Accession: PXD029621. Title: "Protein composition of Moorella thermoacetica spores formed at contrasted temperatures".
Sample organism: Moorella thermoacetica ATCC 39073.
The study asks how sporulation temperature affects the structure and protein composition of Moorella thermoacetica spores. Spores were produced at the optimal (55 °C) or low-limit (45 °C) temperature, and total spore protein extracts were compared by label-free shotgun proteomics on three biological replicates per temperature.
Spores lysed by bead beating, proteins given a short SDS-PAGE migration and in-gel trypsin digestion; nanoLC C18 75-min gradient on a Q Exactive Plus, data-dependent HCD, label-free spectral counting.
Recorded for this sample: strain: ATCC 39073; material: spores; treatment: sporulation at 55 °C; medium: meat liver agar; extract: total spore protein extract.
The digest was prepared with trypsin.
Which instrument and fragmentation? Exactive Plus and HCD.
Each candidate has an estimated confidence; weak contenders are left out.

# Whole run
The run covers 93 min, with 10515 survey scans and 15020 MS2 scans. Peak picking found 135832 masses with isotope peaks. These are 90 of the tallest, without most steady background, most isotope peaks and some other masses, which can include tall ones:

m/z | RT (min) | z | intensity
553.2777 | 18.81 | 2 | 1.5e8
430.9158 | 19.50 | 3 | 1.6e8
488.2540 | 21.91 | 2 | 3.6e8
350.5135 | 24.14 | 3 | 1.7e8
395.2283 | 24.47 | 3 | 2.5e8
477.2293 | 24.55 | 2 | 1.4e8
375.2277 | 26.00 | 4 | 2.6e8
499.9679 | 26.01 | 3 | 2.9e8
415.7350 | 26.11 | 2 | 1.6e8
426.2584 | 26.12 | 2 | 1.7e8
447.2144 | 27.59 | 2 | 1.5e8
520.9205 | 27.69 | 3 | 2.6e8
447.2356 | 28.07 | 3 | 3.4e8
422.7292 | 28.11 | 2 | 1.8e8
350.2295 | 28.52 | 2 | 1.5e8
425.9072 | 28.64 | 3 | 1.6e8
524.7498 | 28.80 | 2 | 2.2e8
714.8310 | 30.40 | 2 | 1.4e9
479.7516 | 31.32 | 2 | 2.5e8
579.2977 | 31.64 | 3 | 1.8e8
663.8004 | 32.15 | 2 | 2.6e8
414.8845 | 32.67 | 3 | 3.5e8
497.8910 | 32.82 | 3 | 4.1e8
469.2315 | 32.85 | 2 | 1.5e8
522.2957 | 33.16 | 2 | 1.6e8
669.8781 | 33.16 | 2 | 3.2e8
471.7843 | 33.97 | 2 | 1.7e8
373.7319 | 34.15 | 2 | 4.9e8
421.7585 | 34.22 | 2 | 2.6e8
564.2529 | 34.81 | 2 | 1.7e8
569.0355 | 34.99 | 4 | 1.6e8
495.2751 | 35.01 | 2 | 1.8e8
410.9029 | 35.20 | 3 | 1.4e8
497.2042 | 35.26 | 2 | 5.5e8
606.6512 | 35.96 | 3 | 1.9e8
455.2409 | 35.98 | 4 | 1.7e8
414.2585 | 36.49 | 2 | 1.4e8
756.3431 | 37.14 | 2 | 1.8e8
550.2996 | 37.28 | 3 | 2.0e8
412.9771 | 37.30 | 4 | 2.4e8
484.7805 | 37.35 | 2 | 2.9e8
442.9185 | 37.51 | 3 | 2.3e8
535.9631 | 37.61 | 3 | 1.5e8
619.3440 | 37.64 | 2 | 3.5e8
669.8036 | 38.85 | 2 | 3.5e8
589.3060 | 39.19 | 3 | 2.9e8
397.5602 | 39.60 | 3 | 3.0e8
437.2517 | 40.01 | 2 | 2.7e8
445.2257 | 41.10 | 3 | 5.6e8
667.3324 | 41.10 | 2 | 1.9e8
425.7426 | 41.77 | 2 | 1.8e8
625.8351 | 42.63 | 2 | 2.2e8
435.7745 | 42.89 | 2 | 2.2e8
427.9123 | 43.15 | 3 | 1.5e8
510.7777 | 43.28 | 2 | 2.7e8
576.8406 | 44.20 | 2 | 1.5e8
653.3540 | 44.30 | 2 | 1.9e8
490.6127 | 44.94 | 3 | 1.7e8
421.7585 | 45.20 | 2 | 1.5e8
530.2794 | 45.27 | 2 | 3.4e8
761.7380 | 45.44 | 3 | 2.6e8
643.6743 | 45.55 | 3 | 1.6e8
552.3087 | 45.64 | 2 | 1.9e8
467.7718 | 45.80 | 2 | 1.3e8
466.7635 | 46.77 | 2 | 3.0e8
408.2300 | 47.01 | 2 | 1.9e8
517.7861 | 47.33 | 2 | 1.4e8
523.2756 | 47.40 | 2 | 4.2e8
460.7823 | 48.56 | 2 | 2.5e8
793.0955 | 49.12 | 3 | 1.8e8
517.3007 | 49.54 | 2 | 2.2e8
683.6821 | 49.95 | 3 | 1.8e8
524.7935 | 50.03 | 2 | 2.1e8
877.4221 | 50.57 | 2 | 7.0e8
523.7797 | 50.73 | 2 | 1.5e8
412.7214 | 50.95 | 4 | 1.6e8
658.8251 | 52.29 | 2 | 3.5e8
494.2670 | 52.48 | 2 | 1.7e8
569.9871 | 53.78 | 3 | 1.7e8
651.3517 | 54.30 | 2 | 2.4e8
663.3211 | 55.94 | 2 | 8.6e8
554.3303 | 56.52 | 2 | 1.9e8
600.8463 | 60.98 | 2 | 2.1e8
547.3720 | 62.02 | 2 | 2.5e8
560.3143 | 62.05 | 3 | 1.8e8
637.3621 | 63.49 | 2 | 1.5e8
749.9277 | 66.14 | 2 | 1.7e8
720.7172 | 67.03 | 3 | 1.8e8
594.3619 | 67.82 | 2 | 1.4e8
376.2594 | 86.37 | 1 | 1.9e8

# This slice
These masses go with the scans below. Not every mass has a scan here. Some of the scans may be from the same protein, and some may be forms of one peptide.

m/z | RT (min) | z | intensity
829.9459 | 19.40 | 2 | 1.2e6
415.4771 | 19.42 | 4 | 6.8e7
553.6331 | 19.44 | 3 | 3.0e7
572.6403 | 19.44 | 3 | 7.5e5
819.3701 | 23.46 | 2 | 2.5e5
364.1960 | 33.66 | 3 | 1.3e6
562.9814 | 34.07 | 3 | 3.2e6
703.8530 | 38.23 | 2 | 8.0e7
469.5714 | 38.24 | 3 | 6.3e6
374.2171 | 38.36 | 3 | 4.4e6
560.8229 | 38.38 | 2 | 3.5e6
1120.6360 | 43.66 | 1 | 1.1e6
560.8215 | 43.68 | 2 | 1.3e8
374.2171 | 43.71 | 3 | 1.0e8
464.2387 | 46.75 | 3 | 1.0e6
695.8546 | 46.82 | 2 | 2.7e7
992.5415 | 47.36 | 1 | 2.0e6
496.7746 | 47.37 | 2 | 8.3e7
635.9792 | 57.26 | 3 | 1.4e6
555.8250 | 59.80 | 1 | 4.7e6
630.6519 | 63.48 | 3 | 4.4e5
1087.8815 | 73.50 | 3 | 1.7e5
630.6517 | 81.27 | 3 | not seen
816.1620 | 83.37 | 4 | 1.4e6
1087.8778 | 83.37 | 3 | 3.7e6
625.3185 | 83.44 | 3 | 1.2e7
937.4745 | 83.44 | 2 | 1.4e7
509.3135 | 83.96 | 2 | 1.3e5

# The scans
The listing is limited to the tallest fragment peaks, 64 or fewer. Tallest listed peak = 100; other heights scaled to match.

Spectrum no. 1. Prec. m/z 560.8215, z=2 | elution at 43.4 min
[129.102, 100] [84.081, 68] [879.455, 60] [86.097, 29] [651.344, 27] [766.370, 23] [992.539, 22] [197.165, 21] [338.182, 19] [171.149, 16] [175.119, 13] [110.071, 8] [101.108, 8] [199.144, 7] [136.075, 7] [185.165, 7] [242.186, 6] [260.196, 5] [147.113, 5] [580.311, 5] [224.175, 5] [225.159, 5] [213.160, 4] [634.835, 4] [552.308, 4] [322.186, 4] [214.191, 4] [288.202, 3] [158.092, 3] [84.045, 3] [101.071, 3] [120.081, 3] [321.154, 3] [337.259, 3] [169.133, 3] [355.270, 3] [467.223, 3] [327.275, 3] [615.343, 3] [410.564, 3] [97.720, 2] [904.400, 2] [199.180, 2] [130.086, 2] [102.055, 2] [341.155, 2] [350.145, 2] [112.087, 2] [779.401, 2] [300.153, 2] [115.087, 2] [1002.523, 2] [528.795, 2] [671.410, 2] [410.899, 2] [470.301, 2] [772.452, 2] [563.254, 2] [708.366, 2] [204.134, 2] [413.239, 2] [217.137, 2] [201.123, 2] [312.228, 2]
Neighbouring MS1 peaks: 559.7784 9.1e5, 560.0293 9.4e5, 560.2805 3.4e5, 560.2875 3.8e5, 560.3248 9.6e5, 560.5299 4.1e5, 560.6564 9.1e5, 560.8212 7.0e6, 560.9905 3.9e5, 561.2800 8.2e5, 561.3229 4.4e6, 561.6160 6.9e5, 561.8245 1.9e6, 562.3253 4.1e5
Proposed peptide: KILDALEYR - 0.99
Peaks accounted for: 175.119 y1, 338.182 y2, 467.223 y3, 580.311 y4, 651.344 y5, 766.370 y6, 879.455 y7, 992.539 y8, 242.186 b2, 355.270 b3, 470.301 b4, 158.092 y1-NH3, 321.154 y2-NH3, 224.175 b2-H2O, 225.159 b2-NH3, 337.259 b3-H2O, 101.108 a1, 214.191 a2, 327.275 a3, 552.308 precursor-NH3^2, 300.153 int(LDA), 413.239 int(ILDA), 84.045 E-H2O immonium, 84.081 K-NH3 immonium, 86.097 L/I immonium, 102.055 E immonium, 112.087 R-NH3 immonium, 136.075 Y immonium

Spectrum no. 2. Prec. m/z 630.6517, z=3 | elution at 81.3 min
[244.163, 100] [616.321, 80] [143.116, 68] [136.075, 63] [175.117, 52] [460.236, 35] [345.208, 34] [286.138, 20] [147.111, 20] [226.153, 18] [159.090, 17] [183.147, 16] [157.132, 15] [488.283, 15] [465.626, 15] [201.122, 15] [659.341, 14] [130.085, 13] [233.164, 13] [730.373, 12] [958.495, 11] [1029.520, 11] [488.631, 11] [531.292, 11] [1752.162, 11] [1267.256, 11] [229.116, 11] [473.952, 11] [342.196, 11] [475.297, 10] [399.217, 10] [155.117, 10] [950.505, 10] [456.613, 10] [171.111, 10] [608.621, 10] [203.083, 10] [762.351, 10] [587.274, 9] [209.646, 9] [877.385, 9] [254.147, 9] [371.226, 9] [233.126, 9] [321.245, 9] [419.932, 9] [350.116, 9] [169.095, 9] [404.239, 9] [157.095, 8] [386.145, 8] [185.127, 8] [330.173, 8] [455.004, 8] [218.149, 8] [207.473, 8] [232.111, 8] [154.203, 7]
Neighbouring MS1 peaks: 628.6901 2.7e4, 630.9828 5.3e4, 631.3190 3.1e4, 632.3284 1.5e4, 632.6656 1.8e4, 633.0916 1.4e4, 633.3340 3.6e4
Proposed peptide: AVDLLM(+15.99)AMANDLGVDTPK - 0.99
Peaks accounted for: 147.111 y1, 244.163 y2, 345.208 y3, 460.236 y4, 616.321 y6, 958.495 y9, 1029.520 y10, 171.111 b2, 286.138 b3, 399.217 b4, 659.341 b6, 730.373 b7, 130.085 y1-NH3, 226.153 y2-H2O, 143.116 a2, 371.226 a4, 157.095 int(GV), 201.122 int(DL-CO), 203.083 int(AM), 229.116 int(DL), 342.196 int(DLL), 350.116 int(M(+15.99)AM)

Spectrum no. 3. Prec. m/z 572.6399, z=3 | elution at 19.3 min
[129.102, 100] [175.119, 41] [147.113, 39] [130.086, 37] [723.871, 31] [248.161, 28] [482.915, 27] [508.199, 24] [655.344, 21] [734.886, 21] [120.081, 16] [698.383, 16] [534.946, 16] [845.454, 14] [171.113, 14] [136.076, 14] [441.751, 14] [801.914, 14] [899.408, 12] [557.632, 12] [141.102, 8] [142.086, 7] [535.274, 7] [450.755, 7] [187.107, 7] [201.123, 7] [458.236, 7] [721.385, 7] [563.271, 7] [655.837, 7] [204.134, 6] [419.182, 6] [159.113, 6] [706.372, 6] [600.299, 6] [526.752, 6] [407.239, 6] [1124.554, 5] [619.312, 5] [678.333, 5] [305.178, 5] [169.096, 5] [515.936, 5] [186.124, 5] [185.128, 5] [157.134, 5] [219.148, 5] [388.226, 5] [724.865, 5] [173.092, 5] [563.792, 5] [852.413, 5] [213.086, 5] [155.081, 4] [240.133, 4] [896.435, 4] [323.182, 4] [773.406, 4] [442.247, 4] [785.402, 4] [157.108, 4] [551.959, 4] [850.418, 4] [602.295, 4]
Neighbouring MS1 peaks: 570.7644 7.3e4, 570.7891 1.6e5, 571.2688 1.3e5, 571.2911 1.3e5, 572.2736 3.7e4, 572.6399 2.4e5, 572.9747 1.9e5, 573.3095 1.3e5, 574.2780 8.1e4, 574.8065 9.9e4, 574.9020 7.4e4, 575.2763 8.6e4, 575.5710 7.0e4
Proposed peptide: LGVHK(+57.02)EVAERYETK - 0.70
Peaks accounted for: 147.113 y1, 248.161 y2, 896.435 y7, 1124.554 y9, 655.344 y10^2, 723.871 y11^2, 482.915 y11^3, 773.406 y12^2, 515.936 y12^3, 801.914 y13^2, 534.946 y13^3, 171.113 b2, 407.239 b4, 734.886 b12^2, 785.402 b13^2, 129.102 y1-H2O, 130.086 y1-NH3, 136.076 Y immonium

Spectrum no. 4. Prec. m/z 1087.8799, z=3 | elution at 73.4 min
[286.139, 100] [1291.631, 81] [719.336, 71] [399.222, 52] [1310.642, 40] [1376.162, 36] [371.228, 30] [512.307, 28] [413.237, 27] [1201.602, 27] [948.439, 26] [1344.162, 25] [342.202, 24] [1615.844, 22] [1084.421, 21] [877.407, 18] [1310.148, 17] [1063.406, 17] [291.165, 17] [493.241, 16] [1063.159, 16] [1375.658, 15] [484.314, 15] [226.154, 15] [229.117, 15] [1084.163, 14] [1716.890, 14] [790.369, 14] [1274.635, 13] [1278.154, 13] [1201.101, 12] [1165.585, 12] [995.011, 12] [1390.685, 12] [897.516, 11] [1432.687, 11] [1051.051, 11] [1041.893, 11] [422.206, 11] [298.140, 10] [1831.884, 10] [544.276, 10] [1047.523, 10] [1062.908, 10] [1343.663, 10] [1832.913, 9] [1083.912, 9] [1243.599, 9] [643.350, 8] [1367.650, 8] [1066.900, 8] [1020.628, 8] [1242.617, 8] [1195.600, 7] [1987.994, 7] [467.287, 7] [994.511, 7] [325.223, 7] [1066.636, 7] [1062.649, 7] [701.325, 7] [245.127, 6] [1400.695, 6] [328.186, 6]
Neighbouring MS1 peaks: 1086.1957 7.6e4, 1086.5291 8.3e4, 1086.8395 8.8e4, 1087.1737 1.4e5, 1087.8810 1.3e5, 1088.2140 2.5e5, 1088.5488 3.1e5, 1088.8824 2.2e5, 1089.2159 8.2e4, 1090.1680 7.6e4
Compared with scan 2, the neutral mass is about 1371.68 Da heavier. The peaks in common include scan 2's b3 and b4. Moved by the same mass: that scan's y2 to 1615.844 (y16 here), y3 to 1716.890 (y17 here), y6 to 1987.994 (y20 here).
Proposed peptide: AVDLLMAM(+15.99)ANDLGVDTPKVPFVASAPEAMSGK - 0.99
Peaks accounted for: 291.165 y3, 422.206 y4, 493.241 y5, 719.336 y7, 790.369 y8, 877.407 y9, 948.439 y10, 1291.631 y13, 1390.685 y14, 1615.844 y16, 1716.890 y17, 1987.994 y20, 994.511 y20^2, 1051.051 y21^2, 1165.585 y23^2, 1201.101 y24^2, 1310.148 y26^2, 1375.658 y27^2, 286.139 b3, 399.222 b4, 512.307 b5, 643.350 b6, 701.325 y7-H2O, 1343.663 y27-CH4SO^2, 371.228 a4, 484.314 a5, 226.154 int(PK), 229.117 int(DL), 245.127 int(PF), 298.140 int(APE), 325.223 int(PKV), 328.186 int(VDL), 342.202 int(DLL), 995.011 y20^2 iso1, 1201.602 y24^2 iso1, 1310.642 y26^2 iso1, 1344.162 y27-CH4SO^2 iso1, 1376.162 y27^2 iso1

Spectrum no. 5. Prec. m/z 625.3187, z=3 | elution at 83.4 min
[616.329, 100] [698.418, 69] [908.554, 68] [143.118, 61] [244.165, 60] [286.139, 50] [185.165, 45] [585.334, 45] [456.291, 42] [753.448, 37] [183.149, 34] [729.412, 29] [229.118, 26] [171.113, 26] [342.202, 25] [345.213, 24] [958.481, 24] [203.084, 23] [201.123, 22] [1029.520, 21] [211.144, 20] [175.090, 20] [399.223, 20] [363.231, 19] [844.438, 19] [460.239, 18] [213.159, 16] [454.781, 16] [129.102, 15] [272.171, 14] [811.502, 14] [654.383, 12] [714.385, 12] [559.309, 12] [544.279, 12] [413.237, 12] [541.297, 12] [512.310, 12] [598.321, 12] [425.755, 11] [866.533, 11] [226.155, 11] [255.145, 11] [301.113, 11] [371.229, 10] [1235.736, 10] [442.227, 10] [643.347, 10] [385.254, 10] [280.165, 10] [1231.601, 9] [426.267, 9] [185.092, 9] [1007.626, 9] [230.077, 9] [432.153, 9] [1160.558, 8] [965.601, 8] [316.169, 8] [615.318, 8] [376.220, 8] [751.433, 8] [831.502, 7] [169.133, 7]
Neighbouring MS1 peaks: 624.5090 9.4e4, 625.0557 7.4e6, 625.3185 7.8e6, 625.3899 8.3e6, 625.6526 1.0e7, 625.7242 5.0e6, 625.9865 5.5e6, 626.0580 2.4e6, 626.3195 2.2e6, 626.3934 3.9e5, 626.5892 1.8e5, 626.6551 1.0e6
Against scan 2, this peptide measures about 16.00 Da lighter. Recurring here: scan 2's b3, b4, y2, y3, y4, y6, y9 and y10. Shifted by that mass: scan 2's b6 to 643.347, b7 to 714.385.
Proposed peptide: AVDLLMAMANDLGVDTPK - 0.99
Peaks accounted for: 244.165 y2, 345.213 y3, 460.239 y4, 559.309 y5, 616.329 y6, 729.412 y7, 844.438 y8, 958.481 y9, 1029.520 y10, 1160.558 y11, 1231.601 y12, 171.113 b2, 286.139 b3, 399.223 b4, 512.310 b5, 643.347 b6, 714.385 b7, 129.102 y1-H2O, 226.155 y2-H2O, 442.227 y4-H2O, 541.297 y5-H2O, 598.321 y6-H2O, 143.118 a2, 371.229 a4, 175.090 int(MA-CO), 201.123 int(DL-CO), 203.084 int(MA), 229.118 int(DL), 230.077 int(ND), 301.113 int(AND), 316.169 int(LMA), 342.202 int(DLL), 432.153 int(MAND)
Likely also present: LVPSIKDIVPILEALPR (3+, m/z 625.06): 213.159 b2, 272.171 y2, 385.254 y3, 456.291 y4, 585.334 y5, 698.418 y6, 753.448 b7, 811.502 y7, 866.533 b8, 908.554 y8, 965.601 b9, 1007.626 y9, 1235.736 y11

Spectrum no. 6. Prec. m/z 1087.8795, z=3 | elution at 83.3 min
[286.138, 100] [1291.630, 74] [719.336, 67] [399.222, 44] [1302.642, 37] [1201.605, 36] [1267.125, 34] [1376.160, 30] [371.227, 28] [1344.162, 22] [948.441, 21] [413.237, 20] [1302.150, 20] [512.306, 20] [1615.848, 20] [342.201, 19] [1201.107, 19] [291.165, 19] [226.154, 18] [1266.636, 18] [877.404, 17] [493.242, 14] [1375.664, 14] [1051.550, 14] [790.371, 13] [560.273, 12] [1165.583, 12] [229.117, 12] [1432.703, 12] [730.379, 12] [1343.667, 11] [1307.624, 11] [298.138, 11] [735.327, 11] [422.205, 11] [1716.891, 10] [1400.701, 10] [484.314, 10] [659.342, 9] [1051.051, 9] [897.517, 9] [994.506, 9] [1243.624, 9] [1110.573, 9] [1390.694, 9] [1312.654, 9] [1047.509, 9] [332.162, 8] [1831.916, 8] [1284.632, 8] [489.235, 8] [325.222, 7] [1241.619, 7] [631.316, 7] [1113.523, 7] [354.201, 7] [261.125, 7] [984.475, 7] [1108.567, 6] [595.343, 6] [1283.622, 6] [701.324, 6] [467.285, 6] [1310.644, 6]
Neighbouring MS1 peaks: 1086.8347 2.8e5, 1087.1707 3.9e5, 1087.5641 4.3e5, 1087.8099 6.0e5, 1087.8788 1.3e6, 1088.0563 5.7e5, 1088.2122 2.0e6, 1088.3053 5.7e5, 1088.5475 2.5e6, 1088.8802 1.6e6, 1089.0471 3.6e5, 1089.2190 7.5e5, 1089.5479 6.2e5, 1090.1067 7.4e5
Same precursor as scan 4, but 10 min later. A modification may sit on another residue here, which would move the fragments between the two sites. Recurring here: scan 4's y14, y16, y17, y20^2, y21^2, y23^2, y24^2 and y27^2.
Proposed peptide: AVDLLM(+15.99)AMANDLGVDTPKVPFVASAPEAMSGK - 0.99
Peaks accounted for: 291.165 y3, 422.205 y4, 493.242 y5, 719.336 y7, 790.371 y8, 877.404 y9, 948.441 y10, 1047.509 y11, 1291.630 y13, 1390.694 y14, 1615.848 y16, 1716.891 y17, 1831.916 y18, 994.506 y20^2, 1051.051 y21^2, 1108.567 y22^2, 1165.583 y23^2, 1201.107 y24^2, 1302.150 y26^2, 1375.664 y27^2, 286.138 b3, 399.222 b4, 512.306 b5, 659.342 b6, 730.379 b7, 701.324 y7-H2O, 1343.667 y27-CH4SO^2, 595.343 b6-CH4SO, 371.227 a4, 484.314 a5, 226.154 int(PK), 229.117 int(DL), 261.125 int(LM(+15.99)), 298.138 int(APE), 325.222 int(PKV), 332.162 int(LM(+15.99)A), 342.201 int(DLL), 489.235 int(DLLM(+15.99)), 1051.550 y21^2 iso1, 1201.605 y24^2 iso1, 1302.642 y26^2 iso1, 1344.162 y27-CH4SO^2 iso1, 1376.160 y27^2 iso1

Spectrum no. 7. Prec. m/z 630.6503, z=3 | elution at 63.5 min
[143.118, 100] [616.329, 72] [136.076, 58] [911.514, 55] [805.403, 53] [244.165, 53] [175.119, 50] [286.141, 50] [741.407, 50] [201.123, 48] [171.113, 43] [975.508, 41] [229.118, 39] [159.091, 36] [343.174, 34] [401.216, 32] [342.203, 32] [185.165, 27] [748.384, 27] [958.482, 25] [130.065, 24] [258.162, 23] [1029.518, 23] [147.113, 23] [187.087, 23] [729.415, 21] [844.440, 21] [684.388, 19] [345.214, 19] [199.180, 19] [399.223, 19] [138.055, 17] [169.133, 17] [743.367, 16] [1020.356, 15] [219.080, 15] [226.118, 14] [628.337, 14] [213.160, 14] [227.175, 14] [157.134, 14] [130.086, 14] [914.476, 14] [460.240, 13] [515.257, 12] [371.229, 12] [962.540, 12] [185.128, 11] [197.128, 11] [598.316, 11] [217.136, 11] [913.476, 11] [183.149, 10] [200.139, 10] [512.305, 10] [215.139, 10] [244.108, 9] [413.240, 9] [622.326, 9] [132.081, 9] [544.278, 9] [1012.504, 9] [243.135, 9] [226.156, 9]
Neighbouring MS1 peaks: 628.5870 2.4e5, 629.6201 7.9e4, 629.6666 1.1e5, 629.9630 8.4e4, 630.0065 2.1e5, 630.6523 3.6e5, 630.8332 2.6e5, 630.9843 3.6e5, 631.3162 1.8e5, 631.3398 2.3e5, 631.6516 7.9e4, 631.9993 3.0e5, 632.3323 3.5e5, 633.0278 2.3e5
Same precursor as scan 2, but 18 min earlier. A modification may sit on another residue here, which would move the fragments between the two sites. Shared peaks include that scan's b4, y1, y2, y3, y4, y6, y9 and y10.
Proposed peptide: AVDLLMAM(+15.99)ANDLGVDTPK - 0.55; or AVDLLM(+15.99)AMANDLGVDTPK - 0.40
Too few site-determining ions to place the modification firmly.
Fragments explained for the leading candidate: 147.113 y1, 244.165 y2, 345.214 y3, 460.240 y4, 616.329 y6, 729.415 y7, 844.440 y8, 958.482 y9, 1029.518 y10, 171.113 b2, 286.141 b3, 399.223 b4, 512.305 b5, 130.086 y1-NH3, 226.156 y2-H2O, 598.316 y6-H2O, 143.118 a2, 371.229 a4, 342.203 int(DLL)

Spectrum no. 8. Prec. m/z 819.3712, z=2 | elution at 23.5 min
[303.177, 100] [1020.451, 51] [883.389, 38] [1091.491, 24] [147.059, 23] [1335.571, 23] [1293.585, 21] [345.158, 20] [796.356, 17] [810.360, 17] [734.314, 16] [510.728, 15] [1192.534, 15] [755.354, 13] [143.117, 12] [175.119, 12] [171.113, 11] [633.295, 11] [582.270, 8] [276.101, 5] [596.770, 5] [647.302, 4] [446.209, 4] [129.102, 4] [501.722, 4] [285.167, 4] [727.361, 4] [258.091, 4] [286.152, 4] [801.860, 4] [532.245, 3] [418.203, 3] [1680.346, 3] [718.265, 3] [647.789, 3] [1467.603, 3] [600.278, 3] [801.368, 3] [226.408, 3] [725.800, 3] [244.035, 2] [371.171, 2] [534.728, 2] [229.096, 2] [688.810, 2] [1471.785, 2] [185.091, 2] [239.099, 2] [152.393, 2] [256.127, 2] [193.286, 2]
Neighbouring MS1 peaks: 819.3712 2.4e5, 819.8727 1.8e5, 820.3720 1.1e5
Proposed peptide: no reliable match

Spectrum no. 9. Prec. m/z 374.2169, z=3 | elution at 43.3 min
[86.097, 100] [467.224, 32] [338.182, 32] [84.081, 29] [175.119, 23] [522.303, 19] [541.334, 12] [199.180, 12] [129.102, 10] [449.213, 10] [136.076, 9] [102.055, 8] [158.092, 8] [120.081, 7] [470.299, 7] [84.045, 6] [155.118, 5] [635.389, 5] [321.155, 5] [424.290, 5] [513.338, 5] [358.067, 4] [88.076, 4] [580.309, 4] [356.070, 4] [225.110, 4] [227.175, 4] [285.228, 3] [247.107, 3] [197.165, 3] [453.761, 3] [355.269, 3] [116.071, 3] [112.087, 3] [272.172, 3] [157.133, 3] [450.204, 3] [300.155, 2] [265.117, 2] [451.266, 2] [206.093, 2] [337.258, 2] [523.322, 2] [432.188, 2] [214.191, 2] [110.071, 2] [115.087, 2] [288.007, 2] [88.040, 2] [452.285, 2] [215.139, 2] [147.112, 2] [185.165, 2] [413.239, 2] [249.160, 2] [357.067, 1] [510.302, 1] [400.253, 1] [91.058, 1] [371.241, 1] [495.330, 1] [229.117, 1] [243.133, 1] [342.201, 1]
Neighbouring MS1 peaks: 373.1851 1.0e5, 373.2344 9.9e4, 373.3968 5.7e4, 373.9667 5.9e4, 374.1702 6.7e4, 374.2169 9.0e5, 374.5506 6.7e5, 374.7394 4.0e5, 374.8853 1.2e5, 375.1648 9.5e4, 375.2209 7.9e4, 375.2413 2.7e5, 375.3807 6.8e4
The same neutral mass as scan 1, at another charge and at about the same time. Shared peaks include that scan's b3, b4, y1, y2, y3 and y4.
Proposed peptide: KILDALEYR - 0.99
Peaks accounted for: 175.119 y1, 338.182 y2, 467.224 y3, 580.309 y4, 355.269 b3, 470.299 b4, 541.334 b5, 158.092 y1-NH3, 321.155 y2-NH3, 449.213 y3-H2O, 225.110 y3-H2O^2, 337.258 b3-H2O, 452.285 b4-H2O, 523.322 b5-H2O, 214.191 a2, 513.338 a5, 199.180 int(IL-CO), 215.139 int(LE-CO), 227.175 int(IL), 229.117 int(LD), 243.133 int(LE), 300.155 int(LDA), 342.201 int(ILD), 413.239 int(ILDA), 84.045 E-H2O immonium, 84.081 K-NH3 immonium, 86.097 L/I immonium, 88.040 D immonium, 102.055 E immonium, 112.087 R-NH3 immonium, 136.076 Y immonium

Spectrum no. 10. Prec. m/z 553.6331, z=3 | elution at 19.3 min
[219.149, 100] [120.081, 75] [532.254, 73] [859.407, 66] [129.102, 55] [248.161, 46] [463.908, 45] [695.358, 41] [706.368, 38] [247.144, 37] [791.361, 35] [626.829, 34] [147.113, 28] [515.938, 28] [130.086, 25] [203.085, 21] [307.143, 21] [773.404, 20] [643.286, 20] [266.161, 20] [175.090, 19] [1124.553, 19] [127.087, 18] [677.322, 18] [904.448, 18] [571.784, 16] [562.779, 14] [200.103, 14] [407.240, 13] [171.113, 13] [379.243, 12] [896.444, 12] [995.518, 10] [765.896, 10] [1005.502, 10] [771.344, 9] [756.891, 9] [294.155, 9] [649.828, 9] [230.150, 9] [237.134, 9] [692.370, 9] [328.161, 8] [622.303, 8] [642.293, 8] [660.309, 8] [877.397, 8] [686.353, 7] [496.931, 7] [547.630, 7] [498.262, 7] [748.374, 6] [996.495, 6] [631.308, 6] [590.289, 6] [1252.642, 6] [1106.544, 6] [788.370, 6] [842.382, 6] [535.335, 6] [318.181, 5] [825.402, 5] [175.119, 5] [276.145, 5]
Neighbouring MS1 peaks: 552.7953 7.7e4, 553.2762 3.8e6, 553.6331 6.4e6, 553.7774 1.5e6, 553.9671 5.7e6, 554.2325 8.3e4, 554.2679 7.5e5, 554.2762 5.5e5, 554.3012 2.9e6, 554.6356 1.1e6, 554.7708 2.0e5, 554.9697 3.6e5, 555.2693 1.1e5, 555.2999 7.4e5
Proposed peptide: LGVHKEVAERYETK - 0.99
Peaks accounted for: 147.113 y1, 248.161 y2, 825.402 y6, 896.444 y7, 995.518 y8, 498.262 y8^2, 1124.553 y9, 562.779 y9^2, 1252.642 y10, 626.829 y10^2, 695.358 y11^2, 463.908 y11^3, 496.931 y12^3, 773.404 y13^2, 515.938 y13^3, 171.113 b2, 407.240 b4, 535.335 b5, 706.368 b12^2, 756.891 b13^2, 129.102 y1-H2O, 130.086 y1-NH3, 230.150 y2-H2O, 1106.544 y9-H2O, 686.353 y11-H2O^2, 748.374 b13-NH3^2, 379.243 a4, 547.630 precursor-H2O^3, 294.155 int(GVH)

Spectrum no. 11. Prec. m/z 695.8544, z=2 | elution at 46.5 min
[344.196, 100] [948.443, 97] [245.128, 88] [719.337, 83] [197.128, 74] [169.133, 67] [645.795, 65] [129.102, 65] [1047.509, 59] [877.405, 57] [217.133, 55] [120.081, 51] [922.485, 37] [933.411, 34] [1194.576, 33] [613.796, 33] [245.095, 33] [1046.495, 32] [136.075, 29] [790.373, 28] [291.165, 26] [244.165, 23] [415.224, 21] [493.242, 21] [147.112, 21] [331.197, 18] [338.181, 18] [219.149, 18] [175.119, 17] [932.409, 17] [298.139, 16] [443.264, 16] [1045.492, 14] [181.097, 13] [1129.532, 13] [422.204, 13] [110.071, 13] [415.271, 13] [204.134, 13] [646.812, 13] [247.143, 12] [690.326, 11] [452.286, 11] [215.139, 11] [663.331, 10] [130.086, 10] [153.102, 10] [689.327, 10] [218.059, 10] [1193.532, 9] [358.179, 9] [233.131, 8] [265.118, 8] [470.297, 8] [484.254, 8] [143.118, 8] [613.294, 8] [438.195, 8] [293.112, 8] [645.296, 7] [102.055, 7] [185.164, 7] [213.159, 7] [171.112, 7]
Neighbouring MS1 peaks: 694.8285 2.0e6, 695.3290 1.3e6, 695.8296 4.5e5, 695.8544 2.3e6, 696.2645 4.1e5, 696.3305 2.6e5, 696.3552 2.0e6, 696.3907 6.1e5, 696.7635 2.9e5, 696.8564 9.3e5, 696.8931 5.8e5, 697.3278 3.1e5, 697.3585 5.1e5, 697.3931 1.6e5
Compared with scan 6, the neutral mass is about 1870.92 Da lighter. Shared peaks include that scan's y3, y4, y5, y7, y8, y9, y10 and y11.
Proposed peptide: VPFVASAPEAMSGK - 0.99
Peaks accounted for: 147.112 y1, 204.134 y2, 291.165 y3, 422.204 y4, 493.242 y5, 719.337 y7, 790.373 y8, 877.405 y9, 948.443 y10, 1047.509 y11, 1194.576 y12, 197.128 b2, 344.196 b3, 443.264 b4, 129.102 y1-H2O, 130.086 y1-NH3, 169.133 a2, 415.271 a4, 143.118 int(VA-CO), 171.112 int(VA), 217.133 int(PF-CO), 219.149 int(FV-CO), 245.128 int(PF), 247.143 int(FV), 298.139 int(APE), 102.055 E immonium, 120.081 F immonium
Likely also present: VPM(+15.99)LGADGWDSPK (2+, m/z 694.83): 244.165 y2, 331.197 y3, 689.327 y6, 932.409 y9, 1045.492 y10

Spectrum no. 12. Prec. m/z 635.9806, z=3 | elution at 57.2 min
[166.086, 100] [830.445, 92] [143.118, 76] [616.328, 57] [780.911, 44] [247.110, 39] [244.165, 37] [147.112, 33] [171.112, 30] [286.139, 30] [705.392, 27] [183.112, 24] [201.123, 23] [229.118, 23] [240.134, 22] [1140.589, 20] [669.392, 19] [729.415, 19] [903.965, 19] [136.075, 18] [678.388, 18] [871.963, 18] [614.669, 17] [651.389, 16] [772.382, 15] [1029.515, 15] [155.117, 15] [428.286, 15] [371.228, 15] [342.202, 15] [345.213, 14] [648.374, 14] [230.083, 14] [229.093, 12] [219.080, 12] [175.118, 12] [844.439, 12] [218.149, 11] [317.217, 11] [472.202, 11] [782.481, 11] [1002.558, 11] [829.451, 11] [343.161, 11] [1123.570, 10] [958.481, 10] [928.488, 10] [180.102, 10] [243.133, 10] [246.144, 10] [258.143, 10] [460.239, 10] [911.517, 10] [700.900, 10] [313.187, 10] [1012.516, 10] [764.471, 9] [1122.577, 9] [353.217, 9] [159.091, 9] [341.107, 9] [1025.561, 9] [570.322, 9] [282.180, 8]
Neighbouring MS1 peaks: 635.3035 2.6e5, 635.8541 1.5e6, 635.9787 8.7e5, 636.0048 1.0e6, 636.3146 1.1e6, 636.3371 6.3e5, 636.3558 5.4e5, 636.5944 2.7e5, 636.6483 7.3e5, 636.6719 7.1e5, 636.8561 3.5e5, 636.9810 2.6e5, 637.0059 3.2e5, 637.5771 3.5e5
Relative to scan 2, the neutral mass is about 15.99 Da heavier. Recurring here: that scan's b3, y1, y2, y3, y4, y6, y9 and y10.
Proposed peptide: AVDLLM(+15.99)AM(+15.99)ANDLGVDTPK - 0.99
Peaks accounted for: 147.112 y1, 244.165 y2, 345.213 y3, 460.239 y4, 616.328 y6, 729.415 y7, 844.439 y8, 958.481 y9, 1029.515 y10, 171.112 b2, 286.139 b3, 143.118 a2, 258.143 a3, 342.202 int(DLL), 343.161 int(NDL)
Likely also present: VM(+15.99)VC(+57.02)LREPSLGPSFGIK (3+, m/z 636.00): 247.110 b2, 317.217 y3, 648.374 y6, 705.392 y7, 1002.558 y10

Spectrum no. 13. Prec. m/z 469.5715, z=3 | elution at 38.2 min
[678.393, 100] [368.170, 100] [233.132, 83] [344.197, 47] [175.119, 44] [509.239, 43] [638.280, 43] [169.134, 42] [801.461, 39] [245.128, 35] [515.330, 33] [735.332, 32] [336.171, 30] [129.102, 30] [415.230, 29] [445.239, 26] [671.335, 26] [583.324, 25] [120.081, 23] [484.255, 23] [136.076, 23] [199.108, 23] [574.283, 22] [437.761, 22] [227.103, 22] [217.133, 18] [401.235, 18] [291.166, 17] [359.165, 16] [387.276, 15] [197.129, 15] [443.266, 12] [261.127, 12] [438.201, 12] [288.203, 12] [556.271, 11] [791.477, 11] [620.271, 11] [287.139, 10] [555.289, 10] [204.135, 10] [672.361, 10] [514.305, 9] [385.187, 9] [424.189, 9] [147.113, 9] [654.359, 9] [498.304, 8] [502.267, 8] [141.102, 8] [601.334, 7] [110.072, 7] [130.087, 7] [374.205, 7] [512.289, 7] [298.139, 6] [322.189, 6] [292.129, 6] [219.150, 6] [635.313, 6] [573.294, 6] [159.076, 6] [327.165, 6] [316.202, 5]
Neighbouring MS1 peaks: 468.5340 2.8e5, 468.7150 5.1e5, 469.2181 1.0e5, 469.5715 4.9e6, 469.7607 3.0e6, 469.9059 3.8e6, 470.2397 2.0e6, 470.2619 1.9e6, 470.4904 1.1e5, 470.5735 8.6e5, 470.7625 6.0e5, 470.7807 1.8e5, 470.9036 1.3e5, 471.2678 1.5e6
Against scan 11, this peptide measures about 16.00 Da heavier. Shared peaks include scan 11's b2, b3, b4, y1, y2 and y3. Shifted by that mass: that scan's y4 to 438.201, y5 to 509.239, y7 to 735.332.
Proposed peptide: VPFVASAPEAM(+15.99)SGK - 0.99
Peaks accounted for: 147.113 y1, 204.135 y2, 291.166 y3, 438.201 y4, 509.239 y5, 638.280 y6, 735.332 y7, 368.170 y7^2, 197.129 b2, 344.197 b3, 443.266 b4, 514.305 b5, 601.334 b6, 129.102 y1-H2O, 130.087 y1-NH3, 374.205 y4-CH4SO, 445.239 y5-CH4SO, 574.283 y6-CH4SO, 620.271 y6-H2O, 671.335 y7-CH4SO, 336.171 y7-CH4SO^2, 359.165 y7-H2O^2, 583.324 b6-H2O, 654.359 b7-H2O, 169.134 a2, 316.202 a3, 298.139 int(APE), 327.165 int(ASAP), 502.267 int(PFVAS), 120.081 F immonium
Likely also present: M(+15.99)IYQVLR (2+, m/z 469.76): 175.119 y1, 261.127 b2, 288.203 y2, 424.189 b3, 515.330 y4, 678.393 y5, 791.477 y6

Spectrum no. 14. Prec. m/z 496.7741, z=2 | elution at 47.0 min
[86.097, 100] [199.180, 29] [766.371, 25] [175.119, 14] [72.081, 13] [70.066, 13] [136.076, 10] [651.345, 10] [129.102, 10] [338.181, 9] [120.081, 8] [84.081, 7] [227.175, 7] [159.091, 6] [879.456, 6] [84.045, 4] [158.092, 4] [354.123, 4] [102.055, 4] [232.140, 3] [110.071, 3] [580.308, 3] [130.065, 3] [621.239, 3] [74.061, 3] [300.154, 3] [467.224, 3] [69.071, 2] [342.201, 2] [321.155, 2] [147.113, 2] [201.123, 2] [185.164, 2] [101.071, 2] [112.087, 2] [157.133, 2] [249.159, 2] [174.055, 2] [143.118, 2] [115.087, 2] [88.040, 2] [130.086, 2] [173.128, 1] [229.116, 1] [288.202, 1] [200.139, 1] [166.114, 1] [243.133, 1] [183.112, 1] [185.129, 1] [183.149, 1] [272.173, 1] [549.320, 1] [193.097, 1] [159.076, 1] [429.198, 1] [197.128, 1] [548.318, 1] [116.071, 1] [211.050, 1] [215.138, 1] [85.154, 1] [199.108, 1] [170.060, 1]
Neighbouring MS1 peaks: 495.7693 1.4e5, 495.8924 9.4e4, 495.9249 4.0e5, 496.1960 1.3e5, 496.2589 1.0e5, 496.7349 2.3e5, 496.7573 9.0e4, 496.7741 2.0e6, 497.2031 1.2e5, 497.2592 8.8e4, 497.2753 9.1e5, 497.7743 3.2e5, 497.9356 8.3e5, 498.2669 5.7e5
Relative to scan 1, the neutral mass is about 128.09 Da lighter. The peaks in common include that scan's y1, y2, y3, y4, y5, y6 and y7. Shifted by that mass: scan 1's b3 to 227.175 (b2 here), b4 to 342.201 (b3 here).
Proposed peptide: ILDALEYR - 0.99
Peaks accounted for: 175.119 y1, 338.181 y2, 467.224 y3, 580.308 y4, 651.345 y5, 766.371 y6, 879.456 y7, 227.175 b2, 342.201 b3, 158.092 y1-NH3, 321.155 y2-NH3, 199.180 a2, 157.133 int(AL-CO), 185.129 int(AL), 201.123 int(LD-CO), 215.138 int(LE-CO), 229.116 int(LD), 243.133 int(LE), 300.154 int(LDA), 429.198 int(DALE), 84.045 E-H2O immonium, 86.097 L/I immonium, 88.040 D immonium, 102.055 E immonium, 112.087 R-NH3 immonium, 136.076 Y immonium

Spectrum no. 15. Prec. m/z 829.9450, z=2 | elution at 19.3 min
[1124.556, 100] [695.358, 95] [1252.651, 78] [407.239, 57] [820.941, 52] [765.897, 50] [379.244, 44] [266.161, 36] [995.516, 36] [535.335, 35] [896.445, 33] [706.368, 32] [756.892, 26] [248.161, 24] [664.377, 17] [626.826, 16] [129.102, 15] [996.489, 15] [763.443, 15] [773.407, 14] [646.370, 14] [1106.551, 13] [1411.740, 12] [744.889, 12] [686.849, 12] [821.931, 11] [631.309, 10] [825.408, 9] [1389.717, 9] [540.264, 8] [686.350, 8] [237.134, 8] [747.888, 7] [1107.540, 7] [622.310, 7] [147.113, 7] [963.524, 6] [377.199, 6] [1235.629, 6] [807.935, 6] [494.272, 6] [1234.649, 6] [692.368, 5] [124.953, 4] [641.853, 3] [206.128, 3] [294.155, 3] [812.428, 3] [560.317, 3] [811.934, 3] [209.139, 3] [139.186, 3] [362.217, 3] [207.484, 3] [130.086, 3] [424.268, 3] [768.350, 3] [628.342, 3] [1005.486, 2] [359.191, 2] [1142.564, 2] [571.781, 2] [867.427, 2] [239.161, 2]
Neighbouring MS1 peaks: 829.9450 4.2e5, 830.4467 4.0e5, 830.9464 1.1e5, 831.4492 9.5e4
Same neutral mass as scan 10, in a different charge state and at about the same time. Shared peaks include that scan's y6, y7, y8, y9, y10, y10^2, y11^2 and y13^2.
Proposed peptide: LGVHKEVAERYETK - 0.99
Peaks accounted for: 147.113 y1, 248.161 y2, 377.199 y3, 540.264 y4, 825.408 y6, 896.445 y7, 995.516 y8, 1124.556 y9, 1252.651 y10, 626.826 y10^2, 1389.717 y11, 695.358 y11^2, 744.889 y12^2, 773.407 y13^2, 407.239 b4, 535.335 b5, 664.377 b6, 763.443 b7, 963.524 b9, 560.317 b10^2, 641.853 b11^2, 1411.740 b12, 706.368 b12^2, 756.892 b13^2, 129.102 y1-H2O, 130.086 y1-NH3, 359.191 y3-H2O, 1106.551 y9-H2O, 1107.540 y9-NH3, 1234.649 y10-H2O, 1235.629 y10-NH3, 686.350 y11-H2O^2, 686.849 y11-NH3^2, 646.370 b6-H2O, 747.888 b13-H2O^2, 379.244 a4, 820.941 precursor-H2O^2, 209.139 int(VH-CO), 237.134 int(VH), 266.161 int(HK), 294.155 int(GVH), 494.272 int(VHKE)

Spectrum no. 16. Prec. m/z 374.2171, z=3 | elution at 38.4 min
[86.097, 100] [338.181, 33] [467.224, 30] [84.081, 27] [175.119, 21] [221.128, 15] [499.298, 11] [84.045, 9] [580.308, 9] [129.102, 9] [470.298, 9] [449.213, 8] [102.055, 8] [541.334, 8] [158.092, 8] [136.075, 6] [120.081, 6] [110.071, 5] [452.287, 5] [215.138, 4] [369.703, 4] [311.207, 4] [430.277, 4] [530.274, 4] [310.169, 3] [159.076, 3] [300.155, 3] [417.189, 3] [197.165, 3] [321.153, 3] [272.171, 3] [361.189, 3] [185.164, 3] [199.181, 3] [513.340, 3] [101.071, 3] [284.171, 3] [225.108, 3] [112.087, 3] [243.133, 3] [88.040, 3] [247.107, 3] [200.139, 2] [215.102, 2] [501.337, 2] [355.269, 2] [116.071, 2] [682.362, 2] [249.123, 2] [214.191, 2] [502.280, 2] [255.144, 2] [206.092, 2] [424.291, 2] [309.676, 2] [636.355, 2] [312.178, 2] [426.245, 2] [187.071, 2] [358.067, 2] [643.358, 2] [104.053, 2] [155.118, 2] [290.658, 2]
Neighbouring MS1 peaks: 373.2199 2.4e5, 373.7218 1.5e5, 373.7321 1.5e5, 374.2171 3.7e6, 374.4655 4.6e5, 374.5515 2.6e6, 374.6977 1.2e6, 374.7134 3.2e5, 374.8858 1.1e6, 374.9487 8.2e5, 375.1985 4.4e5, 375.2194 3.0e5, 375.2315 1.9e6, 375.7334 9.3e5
Same precursor as scan 9, but 5 min earlier. Shared peaks include scan 9's b3, b4, b5, y1, y2, y3 and y4.
Proposed peptide: KILDALEYR - 0.99
Peaks accounted for: 175.119 y1, 338.181 y2, 467.224 y3, 580.308 y4, 290.658 y4^2, 355.269 b3, 470.298 b4, 541.334 b5, 158.092 y1-NH3, 321.153 y2-NH3, 449.213 y3-H2O, 225.108 y3-H2O^2, 452.287 b4-H2O, 214.191 a2, 513.340 a5, 159.076 int(DA-CO), 187.071 int(DA), 215.138 int(LE-CO), 243.133 int(LE), 300.155 int(LDA), 84.045 E-H2O immonium, 84.081 K-NH3 immonium, 86.097 L/I immonium, 88.040 D immonium, 102.055 E immonium, 112.087 R-NH3 immonium, 136.075 Y immonium

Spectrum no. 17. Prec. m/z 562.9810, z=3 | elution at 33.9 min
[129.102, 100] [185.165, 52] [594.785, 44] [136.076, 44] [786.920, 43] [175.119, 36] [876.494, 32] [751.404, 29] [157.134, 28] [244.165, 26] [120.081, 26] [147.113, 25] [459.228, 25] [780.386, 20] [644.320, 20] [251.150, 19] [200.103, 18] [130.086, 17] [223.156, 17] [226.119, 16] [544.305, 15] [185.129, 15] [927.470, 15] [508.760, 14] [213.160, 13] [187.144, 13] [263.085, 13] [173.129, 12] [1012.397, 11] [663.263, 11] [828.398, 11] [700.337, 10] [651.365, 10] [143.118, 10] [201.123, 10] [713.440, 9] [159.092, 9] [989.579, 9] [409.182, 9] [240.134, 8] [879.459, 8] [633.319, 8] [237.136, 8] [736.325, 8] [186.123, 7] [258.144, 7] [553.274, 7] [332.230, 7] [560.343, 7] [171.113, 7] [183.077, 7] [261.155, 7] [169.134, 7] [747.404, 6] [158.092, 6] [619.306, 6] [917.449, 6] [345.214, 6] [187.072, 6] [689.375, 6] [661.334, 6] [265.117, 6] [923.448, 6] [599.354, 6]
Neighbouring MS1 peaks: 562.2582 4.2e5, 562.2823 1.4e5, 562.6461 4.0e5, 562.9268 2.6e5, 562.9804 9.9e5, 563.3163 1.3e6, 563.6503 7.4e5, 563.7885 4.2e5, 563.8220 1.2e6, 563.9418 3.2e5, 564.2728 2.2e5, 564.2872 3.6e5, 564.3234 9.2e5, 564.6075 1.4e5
Proposed peptide: unidentified

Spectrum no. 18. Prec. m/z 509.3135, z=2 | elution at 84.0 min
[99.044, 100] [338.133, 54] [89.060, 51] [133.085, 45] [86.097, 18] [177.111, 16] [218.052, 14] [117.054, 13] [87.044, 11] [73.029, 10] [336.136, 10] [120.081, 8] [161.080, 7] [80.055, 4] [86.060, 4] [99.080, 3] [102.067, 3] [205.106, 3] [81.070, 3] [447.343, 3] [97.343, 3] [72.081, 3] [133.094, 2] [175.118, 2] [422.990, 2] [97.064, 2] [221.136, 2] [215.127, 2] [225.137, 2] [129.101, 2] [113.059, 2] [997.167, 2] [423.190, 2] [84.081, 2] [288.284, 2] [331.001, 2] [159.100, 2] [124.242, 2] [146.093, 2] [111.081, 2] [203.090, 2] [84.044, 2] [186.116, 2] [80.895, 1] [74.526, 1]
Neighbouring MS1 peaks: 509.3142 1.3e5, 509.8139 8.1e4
Proposed peptide: no reliable match

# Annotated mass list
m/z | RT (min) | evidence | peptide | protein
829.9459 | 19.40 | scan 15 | LGVHKEVAERYETK | Carbon monoxide dehydrogenase/acetyl-CoA synthase subunit beta (P27989)
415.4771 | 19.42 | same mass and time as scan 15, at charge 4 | LGVHKEVAERYETK | Carbon monoxide dehydrogenase/acetyl-CoA synthase subunit beta (P27989)
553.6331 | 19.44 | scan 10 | LGVHKEVAERYETK | Carbon monoxide dehydrogenase/acetyl-CoA synthase subunit beta (P27989)
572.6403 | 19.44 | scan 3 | LGVHK(+57.02)EVAERYETK (uncertain) | Carbon monoxide dehydrogenase/acetyl-CoA synthase subunit beta (P27989), if the peptide is right
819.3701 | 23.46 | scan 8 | unknown | -
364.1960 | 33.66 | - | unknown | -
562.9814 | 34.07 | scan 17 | unknown | -
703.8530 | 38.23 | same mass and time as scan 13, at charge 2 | VPFVASAPEAM(+15.99)SGK | Carbon monoxide dehydrogenase/acetyl-CoA synthase subunit beta (P27989)
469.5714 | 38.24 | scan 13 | VPFVASAPEAM(+15.99)SGK | Carbon monoxide dehydrogenase/acetyl-CoA synthase subunit beta (P27989)
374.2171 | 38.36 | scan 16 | KILDALEYR | Carbon monoxide dehydrogenase/acetyl-CoA synthase subunit beta (P27989)
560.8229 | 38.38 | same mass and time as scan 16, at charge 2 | KILDALEYR | Carbon monoxide dehydrogenase/acetyl-CoA synthase subunit beta (P27989)
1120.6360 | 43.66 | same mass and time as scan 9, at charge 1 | KILDALEYR | Carbon monoxide dehydrogenase/acetyl-CoA synthase subunit beta (P27989)
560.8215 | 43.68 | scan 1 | KILDALEYR | Carbon monoxide dehydrogenase/acetyl-CoA synthase subunit beta (P27989)
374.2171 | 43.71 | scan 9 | KILDALEYR | Carbon monoxide dehydrogenase/acetyl-CoA synthase subunit beta (P27989)
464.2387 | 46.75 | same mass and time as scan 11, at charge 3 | VPFVASAPEAMSGK | Carbon monoxide dehydrogenase/acetyl-CoA synthase subunit beta (P27989)
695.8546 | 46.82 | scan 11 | VPFVASAPEAMSGK | Carbon monoxide dehydrogenase/acetyl-CoA synthase subunit beta (P27989)
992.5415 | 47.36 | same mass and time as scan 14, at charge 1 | ILDALEYR | Carbon monoxide dehydrogenase/acetyl-CoA synthase subunit beta (P27989)
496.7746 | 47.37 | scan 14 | ILDALEYR | Carbon monoxide dehydrogenase/acetyl-CoA synthase subunit beta (P27989)
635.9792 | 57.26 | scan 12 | AVDLLM(+15.99)AM(+15.99)ANDLGVDTPK | Carbon monoxide dehydrogenase/acetyl-CoA synthase subunit beta (P27989)
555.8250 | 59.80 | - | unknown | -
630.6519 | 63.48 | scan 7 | AVDLLMAM(+15.99)ANDLGVDTPK (site uncertain) | Carbon monoxide dehydrogenase/acetyl-CoA synthase subunit beta (P27989)
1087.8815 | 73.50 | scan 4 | AVDLLMAM(+15.99)ANDLGVDTPKVPFVASAPEAMSGK | Carbon monoxide dehydrogenase/acetyl-CoA synthase subunit beta (P27989)
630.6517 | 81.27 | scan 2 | AVDLLM(+15.99)AMANDLGVDTPK | Carbon monoxide dehydrogenase/acetyl-CoA synthase subunit beta (P27989)
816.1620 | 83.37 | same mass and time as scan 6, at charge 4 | AVDLLM(+15.99)AMANDLGVDTPKVPFVASAPEAMSGK | Carbon monoxide dehydrogenase/acetyl-CoA synthase subunit beta (P27989)
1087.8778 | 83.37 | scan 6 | AVDLLM(+15.99)AMANDLGVDTPKVPFVASAPEAMSGK | Carbon monoxide dehydrogenase/acetyl-CoA synthase subunit beta (P27989)
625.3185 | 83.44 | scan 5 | AVDLLMAMANDLGVDTPK | Carbon monoxide dehydrogenase/acetyl-CoA synthase subunit beta (P27989)
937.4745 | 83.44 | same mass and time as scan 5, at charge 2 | AVDLLMAMANDLGVDTPK | Carbon monoxide dehydrogenase/acetyl-CoA synthase subunit beta (P27989)
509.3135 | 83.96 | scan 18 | unknown | -

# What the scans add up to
- Scans 1, 2, 4, 5, 6, 7, 9, 10, 11, 12, 13, 14, 15 and 16: 6 peptides of Carbon monoxide dehydrogenase/acetyl-CoA synthase subunit beta (P27989). These scans cover residues 556-587, 644-652 and 656-669 of its 674 residues. Scan 3 may belong here too.